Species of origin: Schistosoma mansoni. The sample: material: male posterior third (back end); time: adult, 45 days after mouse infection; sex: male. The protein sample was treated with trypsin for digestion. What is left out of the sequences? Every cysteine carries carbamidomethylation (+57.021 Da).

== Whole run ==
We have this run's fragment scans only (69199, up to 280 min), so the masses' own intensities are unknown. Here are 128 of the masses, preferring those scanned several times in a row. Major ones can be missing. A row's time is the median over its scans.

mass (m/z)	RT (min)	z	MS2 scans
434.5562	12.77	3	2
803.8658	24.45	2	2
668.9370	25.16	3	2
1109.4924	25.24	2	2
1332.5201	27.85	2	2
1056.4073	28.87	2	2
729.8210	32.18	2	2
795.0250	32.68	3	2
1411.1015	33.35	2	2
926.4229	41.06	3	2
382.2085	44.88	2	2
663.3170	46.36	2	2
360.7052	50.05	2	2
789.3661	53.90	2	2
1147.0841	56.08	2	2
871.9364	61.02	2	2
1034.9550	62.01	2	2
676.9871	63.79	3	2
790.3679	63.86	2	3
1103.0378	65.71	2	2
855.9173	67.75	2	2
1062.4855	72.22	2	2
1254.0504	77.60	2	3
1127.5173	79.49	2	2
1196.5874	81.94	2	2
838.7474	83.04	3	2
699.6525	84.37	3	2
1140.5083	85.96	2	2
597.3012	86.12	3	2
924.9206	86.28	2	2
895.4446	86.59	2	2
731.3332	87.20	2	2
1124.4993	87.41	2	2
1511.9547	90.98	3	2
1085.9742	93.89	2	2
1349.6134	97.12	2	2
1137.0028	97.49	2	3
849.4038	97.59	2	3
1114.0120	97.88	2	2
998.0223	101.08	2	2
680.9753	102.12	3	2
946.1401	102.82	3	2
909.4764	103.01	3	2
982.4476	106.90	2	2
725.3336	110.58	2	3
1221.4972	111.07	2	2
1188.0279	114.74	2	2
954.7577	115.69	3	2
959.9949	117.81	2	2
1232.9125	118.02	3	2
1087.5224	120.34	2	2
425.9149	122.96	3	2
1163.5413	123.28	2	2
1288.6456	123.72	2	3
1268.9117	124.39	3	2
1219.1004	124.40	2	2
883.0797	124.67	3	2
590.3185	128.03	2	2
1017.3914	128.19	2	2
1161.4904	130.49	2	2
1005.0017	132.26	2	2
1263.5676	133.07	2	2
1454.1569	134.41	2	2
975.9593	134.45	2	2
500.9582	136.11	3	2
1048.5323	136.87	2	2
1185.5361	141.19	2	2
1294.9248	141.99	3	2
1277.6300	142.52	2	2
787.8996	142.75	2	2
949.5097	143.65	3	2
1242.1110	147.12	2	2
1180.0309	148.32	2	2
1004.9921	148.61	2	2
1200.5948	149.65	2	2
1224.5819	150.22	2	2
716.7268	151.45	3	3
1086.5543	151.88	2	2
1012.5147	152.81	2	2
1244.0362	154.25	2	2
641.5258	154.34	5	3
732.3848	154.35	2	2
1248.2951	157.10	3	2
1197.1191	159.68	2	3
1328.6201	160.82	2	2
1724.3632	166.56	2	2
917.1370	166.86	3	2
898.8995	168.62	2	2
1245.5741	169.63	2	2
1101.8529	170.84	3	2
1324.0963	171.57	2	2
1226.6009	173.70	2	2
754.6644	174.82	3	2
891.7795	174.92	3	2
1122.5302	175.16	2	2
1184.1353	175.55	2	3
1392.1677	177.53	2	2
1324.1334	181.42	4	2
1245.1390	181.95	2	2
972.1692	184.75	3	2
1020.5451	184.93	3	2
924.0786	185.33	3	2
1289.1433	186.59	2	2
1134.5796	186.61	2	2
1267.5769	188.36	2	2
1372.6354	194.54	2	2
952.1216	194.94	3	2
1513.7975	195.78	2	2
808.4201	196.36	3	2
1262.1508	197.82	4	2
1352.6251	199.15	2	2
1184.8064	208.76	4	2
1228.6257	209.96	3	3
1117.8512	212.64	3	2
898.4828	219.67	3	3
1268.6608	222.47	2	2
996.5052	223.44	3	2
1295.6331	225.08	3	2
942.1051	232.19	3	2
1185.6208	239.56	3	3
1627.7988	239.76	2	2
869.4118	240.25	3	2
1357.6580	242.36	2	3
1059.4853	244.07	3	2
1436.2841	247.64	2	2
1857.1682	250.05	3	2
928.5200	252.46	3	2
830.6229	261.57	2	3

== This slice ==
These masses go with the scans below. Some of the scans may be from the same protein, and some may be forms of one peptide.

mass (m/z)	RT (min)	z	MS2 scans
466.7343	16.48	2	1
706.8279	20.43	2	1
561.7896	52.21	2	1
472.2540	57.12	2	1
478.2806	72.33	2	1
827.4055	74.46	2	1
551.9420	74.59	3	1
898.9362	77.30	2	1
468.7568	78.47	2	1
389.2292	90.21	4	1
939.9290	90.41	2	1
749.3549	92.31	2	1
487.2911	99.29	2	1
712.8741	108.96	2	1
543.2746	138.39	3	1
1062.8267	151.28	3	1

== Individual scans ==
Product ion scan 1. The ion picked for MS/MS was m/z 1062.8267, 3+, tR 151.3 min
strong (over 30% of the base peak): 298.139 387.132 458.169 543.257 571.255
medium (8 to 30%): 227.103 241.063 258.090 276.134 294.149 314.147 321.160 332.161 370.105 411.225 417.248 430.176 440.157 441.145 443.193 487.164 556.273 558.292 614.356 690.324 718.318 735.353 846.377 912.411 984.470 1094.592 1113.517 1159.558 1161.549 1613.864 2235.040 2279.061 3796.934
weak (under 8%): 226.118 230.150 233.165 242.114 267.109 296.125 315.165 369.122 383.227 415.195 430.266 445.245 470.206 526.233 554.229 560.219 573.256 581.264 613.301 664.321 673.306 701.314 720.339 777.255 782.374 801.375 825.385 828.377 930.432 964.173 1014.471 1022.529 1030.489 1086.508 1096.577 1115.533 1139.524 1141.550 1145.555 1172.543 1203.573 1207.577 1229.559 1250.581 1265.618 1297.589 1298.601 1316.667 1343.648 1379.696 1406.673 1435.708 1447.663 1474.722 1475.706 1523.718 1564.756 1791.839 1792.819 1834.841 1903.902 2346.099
Assigned peaks: no assignments
Peptide call: none found

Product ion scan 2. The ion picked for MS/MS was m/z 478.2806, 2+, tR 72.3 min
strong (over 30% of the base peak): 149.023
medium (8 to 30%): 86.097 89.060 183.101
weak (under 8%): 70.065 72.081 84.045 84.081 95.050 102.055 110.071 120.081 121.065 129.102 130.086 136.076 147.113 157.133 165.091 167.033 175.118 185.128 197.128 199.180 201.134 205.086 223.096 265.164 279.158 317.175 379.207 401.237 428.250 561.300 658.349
Assigned peaks: 70.07 is imm(P); 84.05 is imm(E-H2O); 86.10 is imm(L/I); 102.06 is imm(E); 157.13 is a2+; 175.12 is y1+; 185.13 is b2+; 561.30 is y5+; 658.35 is y6+
Peptide call: AIIPSIEGR, 0.90 / ALLPWVEK, 0.10
Source protein: RNA helicase (A0A3Q0KS67)

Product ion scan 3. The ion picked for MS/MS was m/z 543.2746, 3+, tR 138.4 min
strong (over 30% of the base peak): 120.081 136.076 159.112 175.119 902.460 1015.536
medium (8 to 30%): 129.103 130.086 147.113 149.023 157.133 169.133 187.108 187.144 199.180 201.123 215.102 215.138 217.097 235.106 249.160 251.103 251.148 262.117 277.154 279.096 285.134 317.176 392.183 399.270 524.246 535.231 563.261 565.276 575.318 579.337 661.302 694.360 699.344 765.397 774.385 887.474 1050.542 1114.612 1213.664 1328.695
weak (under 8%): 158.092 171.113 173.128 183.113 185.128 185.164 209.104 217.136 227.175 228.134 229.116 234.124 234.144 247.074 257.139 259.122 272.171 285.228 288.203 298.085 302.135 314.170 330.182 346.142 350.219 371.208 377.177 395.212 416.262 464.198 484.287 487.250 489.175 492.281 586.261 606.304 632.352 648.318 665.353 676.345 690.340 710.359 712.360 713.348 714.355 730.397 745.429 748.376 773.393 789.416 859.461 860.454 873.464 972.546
Assigned peaks: 120.08 is imm(F); 136.08 is imm(Y); 158.09 is y1-NH3+; 159.11 is a2+; 175.12 is y1+; 187.11 is b2+; 302.14 is b3+; 377.18 is y3+; 392.18 is DYI internal; 524.25 is y4+; 661.30 is y5+; 712.36 is y11-H2O++; 774.39 is y6+; 887.47 is y7+; 1050.54 is y8+
Peptide call: SVDYIYLIHFSDR, 0.99
Source protein: Putative ribonuclease z, chloroplast (A0A3Q0KQ79)

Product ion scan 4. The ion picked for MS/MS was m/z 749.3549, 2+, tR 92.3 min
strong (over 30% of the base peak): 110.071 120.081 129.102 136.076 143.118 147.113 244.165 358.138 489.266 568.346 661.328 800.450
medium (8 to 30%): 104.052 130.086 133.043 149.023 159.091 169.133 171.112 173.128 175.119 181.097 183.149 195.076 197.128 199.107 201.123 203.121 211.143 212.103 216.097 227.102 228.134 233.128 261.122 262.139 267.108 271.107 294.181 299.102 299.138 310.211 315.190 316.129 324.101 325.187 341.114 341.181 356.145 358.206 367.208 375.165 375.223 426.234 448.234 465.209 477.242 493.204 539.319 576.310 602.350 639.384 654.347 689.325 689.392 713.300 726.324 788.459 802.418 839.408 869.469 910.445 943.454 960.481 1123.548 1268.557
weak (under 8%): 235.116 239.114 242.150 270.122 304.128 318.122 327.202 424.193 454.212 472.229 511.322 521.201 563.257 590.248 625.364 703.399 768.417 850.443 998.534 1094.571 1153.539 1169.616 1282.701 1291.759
Assigned peaks: 129.10 is y1-H2O+; 130.09 is y1-NH3+; 133.04 is imm(C(cam)); 136.08 is imm(Y); 147.11 is y1+; 195.08 is b2-NH3+; 212.10 is b2+; 262.14 is y2+; 358.14 is b3-NH3+; 375.17 is b3+; 375.22 is y3+; 426.23 is PTIN internal; 472.23 is y8-NH3++; 489.27 is y4+; 521.20 is b4-NH3+; 539.32 is PTINL internal; 602.35 is y5+; 654.35 is PTINLD internal; 703.40 is y6+; 800.45 is y7+; 943.45 is y8-NH3+; 960.48 is y8+; 1123.55 is y9+
Peptide call: NPYYCPTINLDK, 0.99
Source protein: Large ribosomal subunit protein uL15 (A0A5K4F6K1)

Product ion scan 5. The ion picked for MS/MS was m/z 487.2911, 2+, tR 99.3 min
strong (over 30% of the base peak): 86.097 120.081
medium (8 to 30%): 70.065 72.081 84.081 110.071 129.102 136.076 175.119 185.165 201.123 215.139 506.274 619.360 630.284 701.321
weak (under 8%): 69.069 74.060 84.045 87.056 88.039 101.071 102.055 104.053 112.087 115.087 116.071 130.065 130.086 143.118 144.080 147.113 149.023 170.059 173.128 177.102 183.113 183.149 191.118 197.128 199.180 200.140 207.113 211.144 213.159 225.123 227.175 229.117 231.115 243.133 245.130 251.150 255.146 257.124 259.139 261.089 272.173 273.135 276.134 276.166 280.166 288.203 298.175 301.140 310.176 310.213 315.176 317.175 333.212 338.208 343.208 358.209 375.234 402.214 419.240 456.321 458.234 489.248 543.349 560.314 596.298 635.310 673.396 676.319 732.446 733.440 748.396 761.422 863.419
Assigned peaks: 70.07 is imm(P); 84.05 is imm(Q-NH3); 86.10 is imm(L/I); 101.07 is imm(Q); 112.09 is imm(R-NH3); 120.08 is imm(F); 173.13 is LS-CO internal; 175.12 is y1+; 183.11 is LS-H2O internal; 199.18 is LL-CO internal; 201.12 is LS internal; 225.12 is b2-NH3+; 227.18 is LL internal; 245.13 is y4-NH3++; 255.15 is y2-NH3+; 272.17 is y2+; 310.18 is y5++; 338.21 is b3-NH3+; 358.21 is y6-NH3++; 402.21 is y3-NH3+; 419.24 is y3+; 489.25 is y4-NH3+; 506.27 is y4+; 619.36 is y5+; 732.45 is y6+
Peptide call: LQLLSFPR, 0.80
Source protein: PH domain-containing protein (A0A3Q0KID4), if the peptide is right

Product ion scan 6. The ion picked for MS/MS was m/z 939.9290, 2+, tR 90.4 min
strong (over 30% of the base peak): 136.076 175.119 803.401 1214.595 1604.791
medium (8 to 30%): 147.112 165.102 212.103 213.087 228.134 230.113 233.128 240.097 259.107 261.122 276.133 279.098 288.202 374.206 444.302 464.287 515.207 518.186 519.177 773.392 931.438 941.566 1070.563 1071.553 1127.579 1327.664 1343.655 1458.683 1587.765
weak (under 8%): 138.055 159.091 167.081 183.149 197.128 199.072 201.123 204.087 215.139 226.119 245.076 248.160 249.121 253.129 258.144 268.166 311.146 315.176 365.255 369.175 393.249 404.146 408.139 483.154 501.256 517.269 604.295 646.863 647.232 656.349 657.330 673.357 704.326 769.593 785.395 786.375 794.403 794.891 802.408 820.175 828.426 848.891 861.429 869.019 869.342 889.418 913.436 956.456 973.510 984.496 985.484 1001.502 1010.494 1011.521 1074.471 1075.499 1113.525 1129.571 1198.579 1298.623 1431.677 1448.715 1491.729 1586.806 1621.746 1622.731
Assigned peaks: no assignments
Peptide call: no confident match

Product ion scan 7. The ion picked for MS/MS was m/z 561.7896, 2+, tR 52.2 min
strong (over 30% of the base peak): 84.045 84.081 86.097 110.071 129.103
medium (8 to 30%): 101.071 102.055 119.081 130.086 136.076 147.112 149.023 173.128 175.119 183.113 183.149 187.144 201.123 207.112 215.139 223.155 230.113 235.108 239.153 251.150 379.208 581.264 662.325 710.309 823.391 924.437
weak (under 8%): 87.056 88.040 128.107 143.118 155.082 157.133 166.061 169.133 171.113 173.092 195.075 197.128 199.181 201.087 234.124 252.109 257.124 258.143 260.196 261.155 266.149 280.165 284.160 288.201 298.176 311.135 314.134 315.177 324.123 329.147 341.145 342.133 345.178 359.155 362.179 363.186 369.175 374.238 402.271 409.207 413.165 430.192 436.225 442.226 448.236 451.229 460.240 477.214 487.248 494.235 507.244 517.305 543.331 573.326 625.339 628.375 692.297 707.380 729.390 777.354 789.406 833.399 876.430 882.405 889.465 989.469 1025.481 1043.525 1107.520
Assigned peaks: 84.05 is imm(E-H2O); 84.08 is imm(K-NH3); 86.10 is imm(L/I); 102.06 is imm(E); 129.10 is y1-H2O+; 130.09 is y1-NH3+; 147.11 is y1+; 207.11 is a2+; 235.11 is b2+; 258.14 is y2-H2O+; 280.17 is PIS-H2O internal; 298.18 is PIS internal; 314.13 is SEP internal; 345.18 is y3-H2O+; 363.19 is y3+; 436.23 is y8-NH3++; 573.33 is y5+; 789.41 is y7+
Peptide call: SFVSEPISEK, 0.95
Source protein: Barrier-to-autointegration factor-like protein (G4V9G9)

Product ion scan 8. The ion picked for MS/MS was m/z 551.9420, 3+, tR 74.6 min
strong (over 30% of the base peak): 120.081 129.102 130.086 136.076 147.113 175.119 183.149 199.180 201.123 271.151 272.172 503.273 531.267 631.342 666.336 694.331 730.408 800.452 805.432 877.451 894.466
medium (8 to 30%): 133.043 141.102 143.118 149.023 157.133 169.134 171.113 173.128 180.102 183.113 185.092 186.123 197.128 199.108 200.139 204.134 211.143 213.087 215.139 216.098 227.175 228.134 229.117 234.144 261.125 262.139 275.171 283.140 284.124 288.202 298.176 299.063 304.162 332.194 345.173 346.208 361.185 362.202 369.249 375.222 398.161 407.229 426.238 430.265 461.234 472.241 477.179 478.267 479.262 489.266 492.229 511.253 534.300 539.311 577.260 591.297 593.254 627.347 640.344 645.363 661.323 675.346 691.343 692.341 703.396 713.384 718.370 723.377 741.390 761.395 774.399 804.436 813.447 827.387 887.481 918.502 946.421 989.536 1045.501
Relative to scan 4, this peptide measures about 156.11 Da heavier. The peaks in common include scan 4's y1+, y2+, y3+, y4+, y6+ and y7+. Moved by the same mass: scan 4's b3+ to 531.27 (b4+ here).
Assigned peaks: 129.10 is y1-H2O+; 130.09 is y1-NH3+; 133.04 is imm(C(cam)); 136.08 is imm(Y); 147.11 is y1+; 262.14 is y2+; 271.15 is b2+; 375.22 is y3+; 472.24 is y4-NH3+; 489.27 is y4+; 503.27 is a4+; 531.27 is b4+; 666.34 is a5+; 692.34 is y11++; 694.33 is b5+; 703.40 is y6+; 800.45 is y7+
Peptide call: RNPYYCPTINLDK, 0.99
Source protein: Large ribosomal subunit protein uL15 (A0A5K4F6K1)

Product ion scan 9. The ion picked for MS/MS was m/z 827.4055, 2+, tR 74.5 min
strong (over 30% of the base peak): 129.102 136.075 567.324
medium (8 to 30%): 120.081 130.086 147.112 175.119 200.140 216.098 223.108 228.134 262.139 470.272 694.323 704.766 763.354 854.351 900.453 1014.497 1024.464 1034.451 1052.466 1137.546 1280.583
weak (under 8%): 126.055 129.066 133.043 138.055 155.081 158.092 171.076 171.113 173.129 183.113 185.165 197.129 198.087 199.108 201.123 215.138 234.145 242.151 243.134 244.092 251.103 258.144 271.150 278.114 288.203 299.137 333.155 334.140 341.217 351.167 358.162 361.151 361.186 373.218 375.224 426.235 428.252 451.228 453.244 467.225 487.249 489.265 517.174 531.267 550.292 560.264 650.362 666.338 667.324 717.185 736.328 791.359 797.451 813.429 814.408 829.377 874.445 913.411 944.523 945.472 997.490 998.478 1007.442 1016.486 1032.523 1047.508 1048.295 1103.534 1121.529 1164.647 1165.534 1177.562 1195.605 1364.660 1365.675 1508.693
The same neutral mass as scan 8, at another charge and at about the same time. Recurring here: that scan's b2+, b4+, b5+, y1+, y2+, y3+ and y4+.
Assigned peaks: 129.10 is y1-H2O+; 130.09 is y1-NH3+; 133.04 is imm(C(cam)); 136.08 is imm(Y); 147.11 is y1+; 262.14 is y2+; 271.15 is b2+; 341.22 is INL internal; 375.22 is y3+; 426.24 is PTIN internal; 489.27 is y4+; 531.27 is b4+; 666.34 is a5+; 694.32 is b5+; 854.35 is b6+; 1024.46 is a8+; 1034.45 is b8-H2O+; 1052.47 is b8+; 1137.55 is a9+; 1165.53 is b9+
Peptide call: RNPYYCPTINLDK, 0.99
Source protein: Large ribosomal subunit protein uL15 (A0A5K4F6K1)

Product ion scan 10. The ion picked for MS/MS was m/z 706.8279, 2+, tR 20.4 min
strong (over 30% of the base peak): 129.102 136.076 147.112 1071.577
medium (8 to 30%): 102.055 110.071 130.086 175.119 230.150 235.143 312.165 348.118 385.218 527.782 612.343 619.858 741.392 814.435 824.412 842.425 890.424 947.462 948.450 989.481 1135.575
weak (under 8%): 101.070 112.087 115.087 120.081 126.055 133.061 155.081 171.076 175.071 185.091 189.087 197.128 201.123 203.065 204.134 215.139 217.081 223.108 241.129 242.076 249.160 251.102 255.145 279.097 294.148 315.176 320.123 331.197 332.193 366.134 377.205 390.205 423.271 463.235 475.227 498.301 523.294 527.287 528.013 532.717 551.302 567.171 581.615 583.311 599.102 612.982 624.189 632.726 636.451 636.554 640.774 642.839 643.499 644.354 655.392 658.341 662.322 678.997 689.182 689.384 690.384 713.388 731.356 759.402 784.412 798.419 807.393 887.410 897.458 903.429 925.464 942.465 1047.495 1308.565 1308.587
Assigned peaks: no assignments
Peptide call: not identified

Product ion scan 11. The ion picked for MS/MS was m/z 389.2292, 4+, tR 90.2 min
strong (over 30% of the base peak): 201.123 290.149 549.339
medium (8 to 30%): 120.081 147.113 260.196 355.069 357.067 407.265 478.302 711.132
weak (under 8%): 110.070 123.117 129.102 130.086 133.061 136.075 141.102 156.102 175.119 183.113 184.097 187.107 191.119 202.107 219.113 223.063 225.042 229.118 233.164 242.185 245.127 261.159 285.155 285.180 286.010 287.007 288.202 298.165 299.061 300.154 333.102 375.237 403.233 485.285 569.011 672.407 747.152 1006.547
Assigned peaks: no assignments
Peptide call: not identified

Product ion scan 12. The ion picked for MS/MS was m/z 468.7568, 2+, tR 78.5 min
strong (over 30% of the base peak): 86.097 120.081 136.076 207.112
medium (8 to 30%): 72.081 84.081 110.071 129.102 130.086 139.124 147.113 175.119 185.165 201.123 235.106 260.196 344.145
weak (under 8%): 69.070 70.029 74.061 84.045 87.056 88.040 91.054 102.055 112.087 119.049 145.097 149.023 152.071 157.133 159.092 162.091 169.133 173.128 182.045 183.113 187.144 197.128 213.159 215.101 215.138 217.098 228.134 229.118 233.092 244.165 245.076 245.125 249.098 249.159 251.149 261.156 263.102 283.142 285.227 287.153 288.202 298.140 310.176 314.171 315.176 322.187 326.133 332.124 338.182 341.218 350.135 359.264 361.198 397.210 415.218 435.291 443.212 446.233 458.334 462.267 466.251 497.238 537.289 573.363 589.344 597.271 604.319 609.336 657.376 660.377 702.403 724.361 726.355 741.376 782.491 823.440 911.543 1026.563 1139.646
Assigned peaks: 72.08 is imm(V); 84.05 is imm(E-H2O); 84.08 is imm(K-NH3); 86.10 is imm(L/I); 88.04 is imm(D); 102.06 is imm(E); 120.08 is imm(F); 129.10 is y1-H2O+; 130.09 is y1-NH3+; 147.11 is y1+; 185.17 is VL-CO internal; 207.11 is a2+; 213.16 is VL internal; 215.10 is DV internal; 217.10 is b2-H2O+; 235.11 is b2+; 245.08 is ED internal; 260.20 is y2+; 314.17 is DVV internal; 326.13 is EDV-H2O internal; 344.15 is EDV internal; 359.26 is y3+; 443.21 is EDVV internal; 458.33 is y4+; 573.36 is y5+; 702.40 is y6+
Peptide call: SFEDVVLK, 0.99
Source protein: Vesicle-associated membrane protein 7 (IMP25, Q26586)

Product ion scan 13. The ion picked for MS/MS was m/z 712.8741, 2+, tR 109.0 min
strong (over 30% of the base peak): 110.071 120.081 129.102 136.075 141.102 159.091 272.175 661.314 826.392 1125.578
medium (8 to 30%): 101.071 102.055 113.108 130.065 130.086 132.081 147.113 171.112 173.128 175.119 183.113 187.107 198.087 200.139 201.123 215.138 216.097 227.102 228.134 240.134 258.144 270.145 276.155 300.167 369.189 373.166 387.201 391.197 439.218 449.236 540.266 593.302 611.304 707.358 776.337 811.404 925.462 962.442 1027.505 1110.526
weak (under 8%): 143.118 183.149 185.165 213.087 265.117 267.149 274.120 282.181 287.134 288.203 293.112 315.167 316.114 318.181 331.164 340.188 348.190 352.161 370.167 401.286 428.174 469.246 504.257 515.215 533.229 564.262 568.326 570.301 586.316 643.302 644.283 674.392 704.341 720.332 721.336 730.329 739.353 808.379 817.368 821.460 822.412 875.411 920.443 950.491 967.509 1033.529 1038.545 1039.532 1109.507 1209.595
Assigned peaks: 101.07 is imm(Q); 102.06 is imm(E); 129.10 is y1-H2O+; 130.09 is y1-NH3+; 136.08 is imm(Y); 147.11 is y1+; 159.09 is imm(W); 258.14 is y2-H2O+; 272.18 is a2+; 276.16 is y2+; 287.13 is SQA internal; 300.17 is b2+; 315.17 is VSQ internal; 369.19 is b3-H2O+; 387.20 is b3+; 439.22 is y3+; 540.27 is y4+; 611.30 is y5+; 808.38 is y7-H2O+; 826.39 is y7+; 925.46 is y8+; 1038.55 is y9+; 1125.58 is y10+
Peptide call: IWSLVSQATYEK, 0.99
Source protein: Large ribosomal subunit protein uL15 (A0A5K4F6K1)
Looks chimeric with: IGFFSVDPDTNSK [z=2] - 171.11 is b2+; 318.18 is b3+; 348.19 is y3+; 449.24 is y4+; 564.26 is y5+; 661.31 is y6+; 776.34 is y7+; 875.41 is y8+; 962.44 is y9+; 1109.51 is y10+

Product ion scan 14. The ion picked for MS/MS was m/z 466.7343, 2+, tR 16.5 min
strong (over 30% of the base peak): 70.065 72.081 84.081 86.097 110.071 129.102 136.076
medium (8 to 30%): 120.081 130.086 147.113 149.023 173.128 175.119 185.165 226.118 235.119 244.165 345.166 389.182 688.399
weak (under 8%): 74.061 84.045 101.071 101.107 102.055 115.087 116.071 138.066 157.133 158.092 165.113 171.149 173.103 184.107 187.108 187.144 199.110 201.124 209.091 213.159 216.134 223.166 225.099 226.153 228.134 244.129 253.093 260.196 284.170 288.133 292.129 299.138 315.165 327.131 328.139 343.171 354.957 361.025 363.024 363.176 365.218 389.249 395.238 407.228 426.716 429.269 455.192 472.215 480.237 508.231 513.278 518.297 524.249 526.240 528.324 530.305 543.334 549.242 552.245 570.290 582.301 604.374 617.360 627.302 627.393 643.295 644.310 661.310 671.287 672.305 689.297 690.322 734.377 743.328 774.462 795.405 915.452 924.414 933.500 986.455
Assigned peaks: 70.07 is imm(P); 84.05 is imm(Q-NH3); 84.08 is imm(K-NH3); 101.07 is imm(Q); 101.11 is imm(K); 110.07 is imm(H); 129.10 is y1-H2O+; 130.09 is y1-NH3+; 136.08 is imm(Y); 147.11 is y1+; 226.15 is y2-H2O+; 235.12 is b2+; 244.17 is y2+; 345.17 is b3-H2O+; 363.18 is b3+; 389.18 is PQY internal; 407.23 is y3+; 455.19 is QYY internal; 508.23 is b4-H2O+; 526.24 is b4+; 552.25 is PQYY internal; 570.29 is y4+; 661.31 is a5+; 671.29 is b5-H2O+; 689.30 is b5+; 795.41 is y6+
Peptide call: HPQYYPK, 0.99
Source protein: Store-operated calcium entry-associated regulatory factor (A0A3Q0KQE7)

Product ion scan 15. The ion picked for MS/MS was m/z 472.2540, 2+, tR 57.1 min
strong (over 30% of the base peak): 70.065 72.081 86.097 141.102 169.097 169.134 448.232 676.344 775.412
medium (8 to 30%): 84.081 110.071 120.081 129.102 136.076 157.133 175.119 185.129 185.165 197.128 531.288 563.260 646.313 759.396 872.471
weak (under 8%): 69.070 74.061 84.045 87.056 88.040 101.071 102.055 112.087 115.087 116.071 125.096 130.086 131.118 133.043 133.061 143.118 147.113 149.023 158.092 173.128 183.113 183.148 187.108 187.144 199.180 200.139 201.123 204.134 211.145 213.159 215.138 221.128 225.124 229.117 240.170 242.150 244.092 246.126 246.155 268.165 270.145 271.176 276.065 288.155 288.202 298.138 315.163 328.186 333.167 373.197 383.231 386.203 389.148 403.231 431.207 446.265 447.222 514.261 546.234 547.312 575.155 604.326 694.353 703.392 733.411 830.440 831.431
Assigned peaks: 70.07 is imm(P); 72.08 is imm(V); 86.10 is imm(L/I); 88.04 is imm(D); 112.09 is imm(R-NH3); 133.04 is imm(C(cam)); 141.10 is a2+; 158.09 is y1-NH3+; 169.10 is b2+; 169.13 is PV-CO internal; 175.12 is y1+; 185.17 is VI-CO internal; 197.13 is PV internal; 201.12 is ID-CO internal; 213.16 is VI internal; 229.12 is ID internal; 240.17 is a3+; 268.17 is b3+; 271.18 is y2-NH3+; 276.07 is DC internal; 288.20 is y2+; 328.19 is VID internal; 389.15 is IDC internal; 431.21 is y3-NH3+; 448.23 is y3+; 546.23 is y4-NH3+; 563.26 is y4+; 676.34 is y5+; 775.41 is y6+; 872.47 is y7+
Peptide call: APVIDCLR, 0.99
Source protein: Large ribosomal subunit protein uL15 (A0A5K4F6K1)

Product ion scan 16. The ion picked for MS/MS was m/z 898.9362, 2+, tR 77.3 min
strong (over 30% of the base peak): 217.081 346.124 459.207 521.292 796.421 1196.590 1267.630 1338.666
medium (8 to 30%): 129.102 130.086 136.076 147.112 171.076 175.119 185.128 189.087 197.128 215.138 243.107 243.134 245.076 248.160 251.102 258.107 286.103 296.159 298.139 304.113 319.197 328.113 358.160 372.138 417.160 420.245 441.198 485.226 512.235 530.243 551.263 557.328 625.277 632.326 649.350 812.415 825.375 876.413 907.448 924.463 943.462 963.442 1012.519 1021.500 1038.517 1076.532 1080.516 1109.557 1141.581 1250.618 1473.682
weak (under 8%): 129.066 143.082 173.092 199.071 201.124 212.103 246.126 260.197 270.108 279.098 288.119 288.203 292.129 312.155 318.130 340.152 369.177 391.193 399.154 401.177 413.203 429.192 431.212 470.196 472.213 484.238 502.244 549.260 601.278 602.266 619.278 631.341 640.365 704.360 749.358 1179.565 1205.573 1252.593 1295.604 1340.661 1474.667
Assigned peaks: 129.10 is y1-H2O+; 130.09 is y1-NH3+; 143.08 is AA internal; 147.11 is y1+; 173.09 is TA internal; 185.13 is LA internal; 189.09 is a2+; 199.07 is b2-H2O+; 215.14 is EL-CO internal; 217.08 is b2+; 243.11 is NQ internal; 243.13 is EL internal; 245.08 is DE internal; 248.16 is y2+; 318.13 is a3+; 319.20 is y3+; 328.11 is b3-H2O+; 340.15 is DEL-H2O internal; 346.12 is b3+; 358.16 is DEL internal; 401.18 is SANQ internal; 420.25 is y4+; 431.21 is a4+; 441.20 is b4-H2O+; 459.21 is b4+; 512.24 is b5-H2O+; 521.29 is y5+; 530.24 is b5+; 601.28 is b6+; 631.34 is y6-H2O+; 632.33 is y6-NH3+; 649.35 is y6+; 796.42 is y7+; 907.45 is y8-NH3+; 1021.50 is y9-NH3+; 1038.52 is y9+; 1109.56 is y10+; 1179.57 is y11-NH3+; 1196.59 is y11+; 1267.63 is y12+; 1338.67 is y13+
Peptide call: TDELAASANQFQTTATK, 0.99
Source protein: Vesicle-associated membrane protein 7 (IMP25, Q26586)

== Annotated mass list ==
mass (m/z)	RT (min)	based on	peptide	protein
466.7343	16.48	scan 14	HPQYYPK	Store-operated calcium entry-associated regulatory factor (A0A3Q0KQE7)
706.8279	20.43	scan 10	unknown	-
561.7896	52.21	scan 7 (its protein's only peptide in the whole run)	SFVSEPISEK	Barrier-to-autointegration factor-like protein (G4V9G9) (rests on one peptide)
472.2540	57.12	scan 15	APVIDCLR	Large ribosomal subunit protein uL15 (A0A5K4F6K1)
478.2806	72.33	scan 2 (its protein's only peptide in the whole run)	AIIPSIEGR	RNA helicase (A0A3Q0KS67) (rests on one peptide)
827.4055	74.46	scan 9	RNPYYCPTINLDK	Large ribosomal subunit protein uL15 (A0A5K4F6K1)
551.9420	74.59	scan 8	RNPYYCPTINLDK	Large ribosomal subunit protein uL15 (A0A5K4F6K1)
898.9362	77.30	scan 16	TDELAASANQFQTTATK	IMP25
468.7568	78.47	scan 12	SFEDVVLK	IMP25
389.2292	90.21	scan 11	unknown	-
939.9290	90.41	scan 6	unknown	-
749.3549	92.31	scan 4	NPYYCPTINLDK	Large ribosomal subunit protein uL15 (A0A5K4F6K1)
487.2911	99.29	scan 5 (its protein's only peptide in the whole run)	LQLLSFPR (uncertain)	PH domain-containing protein (A0A3Q0KID4), if the peptide is right (rests on one peptide)
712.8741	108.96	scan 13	IWSLVSQATYEK	Large ribosomal subunit protein uL15 (A0A5K4F6K1)
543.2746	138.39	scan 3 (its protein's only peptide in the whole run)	SVDYIYLIHFSDR	Putative ribonuclease z, chloroplast (A0A3Q0KQ79) (rests on one peptide)
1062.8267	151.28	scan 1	unknown	-

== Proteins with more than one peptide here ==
- Scans 4, 8, 9, 13 and 15: 4 peptides of Large ribosomal subunit protein uL15 (A0A5K4F6K1). These scans cover residues 66-90 and 99-106 of its 149 residues.
- Scans 12 and 16: 2 peptides of Vesicle-associated membrane protein 7 (IMP25, Q26586). These scans cover residues 24-31 and 162-178 of its 223 residues.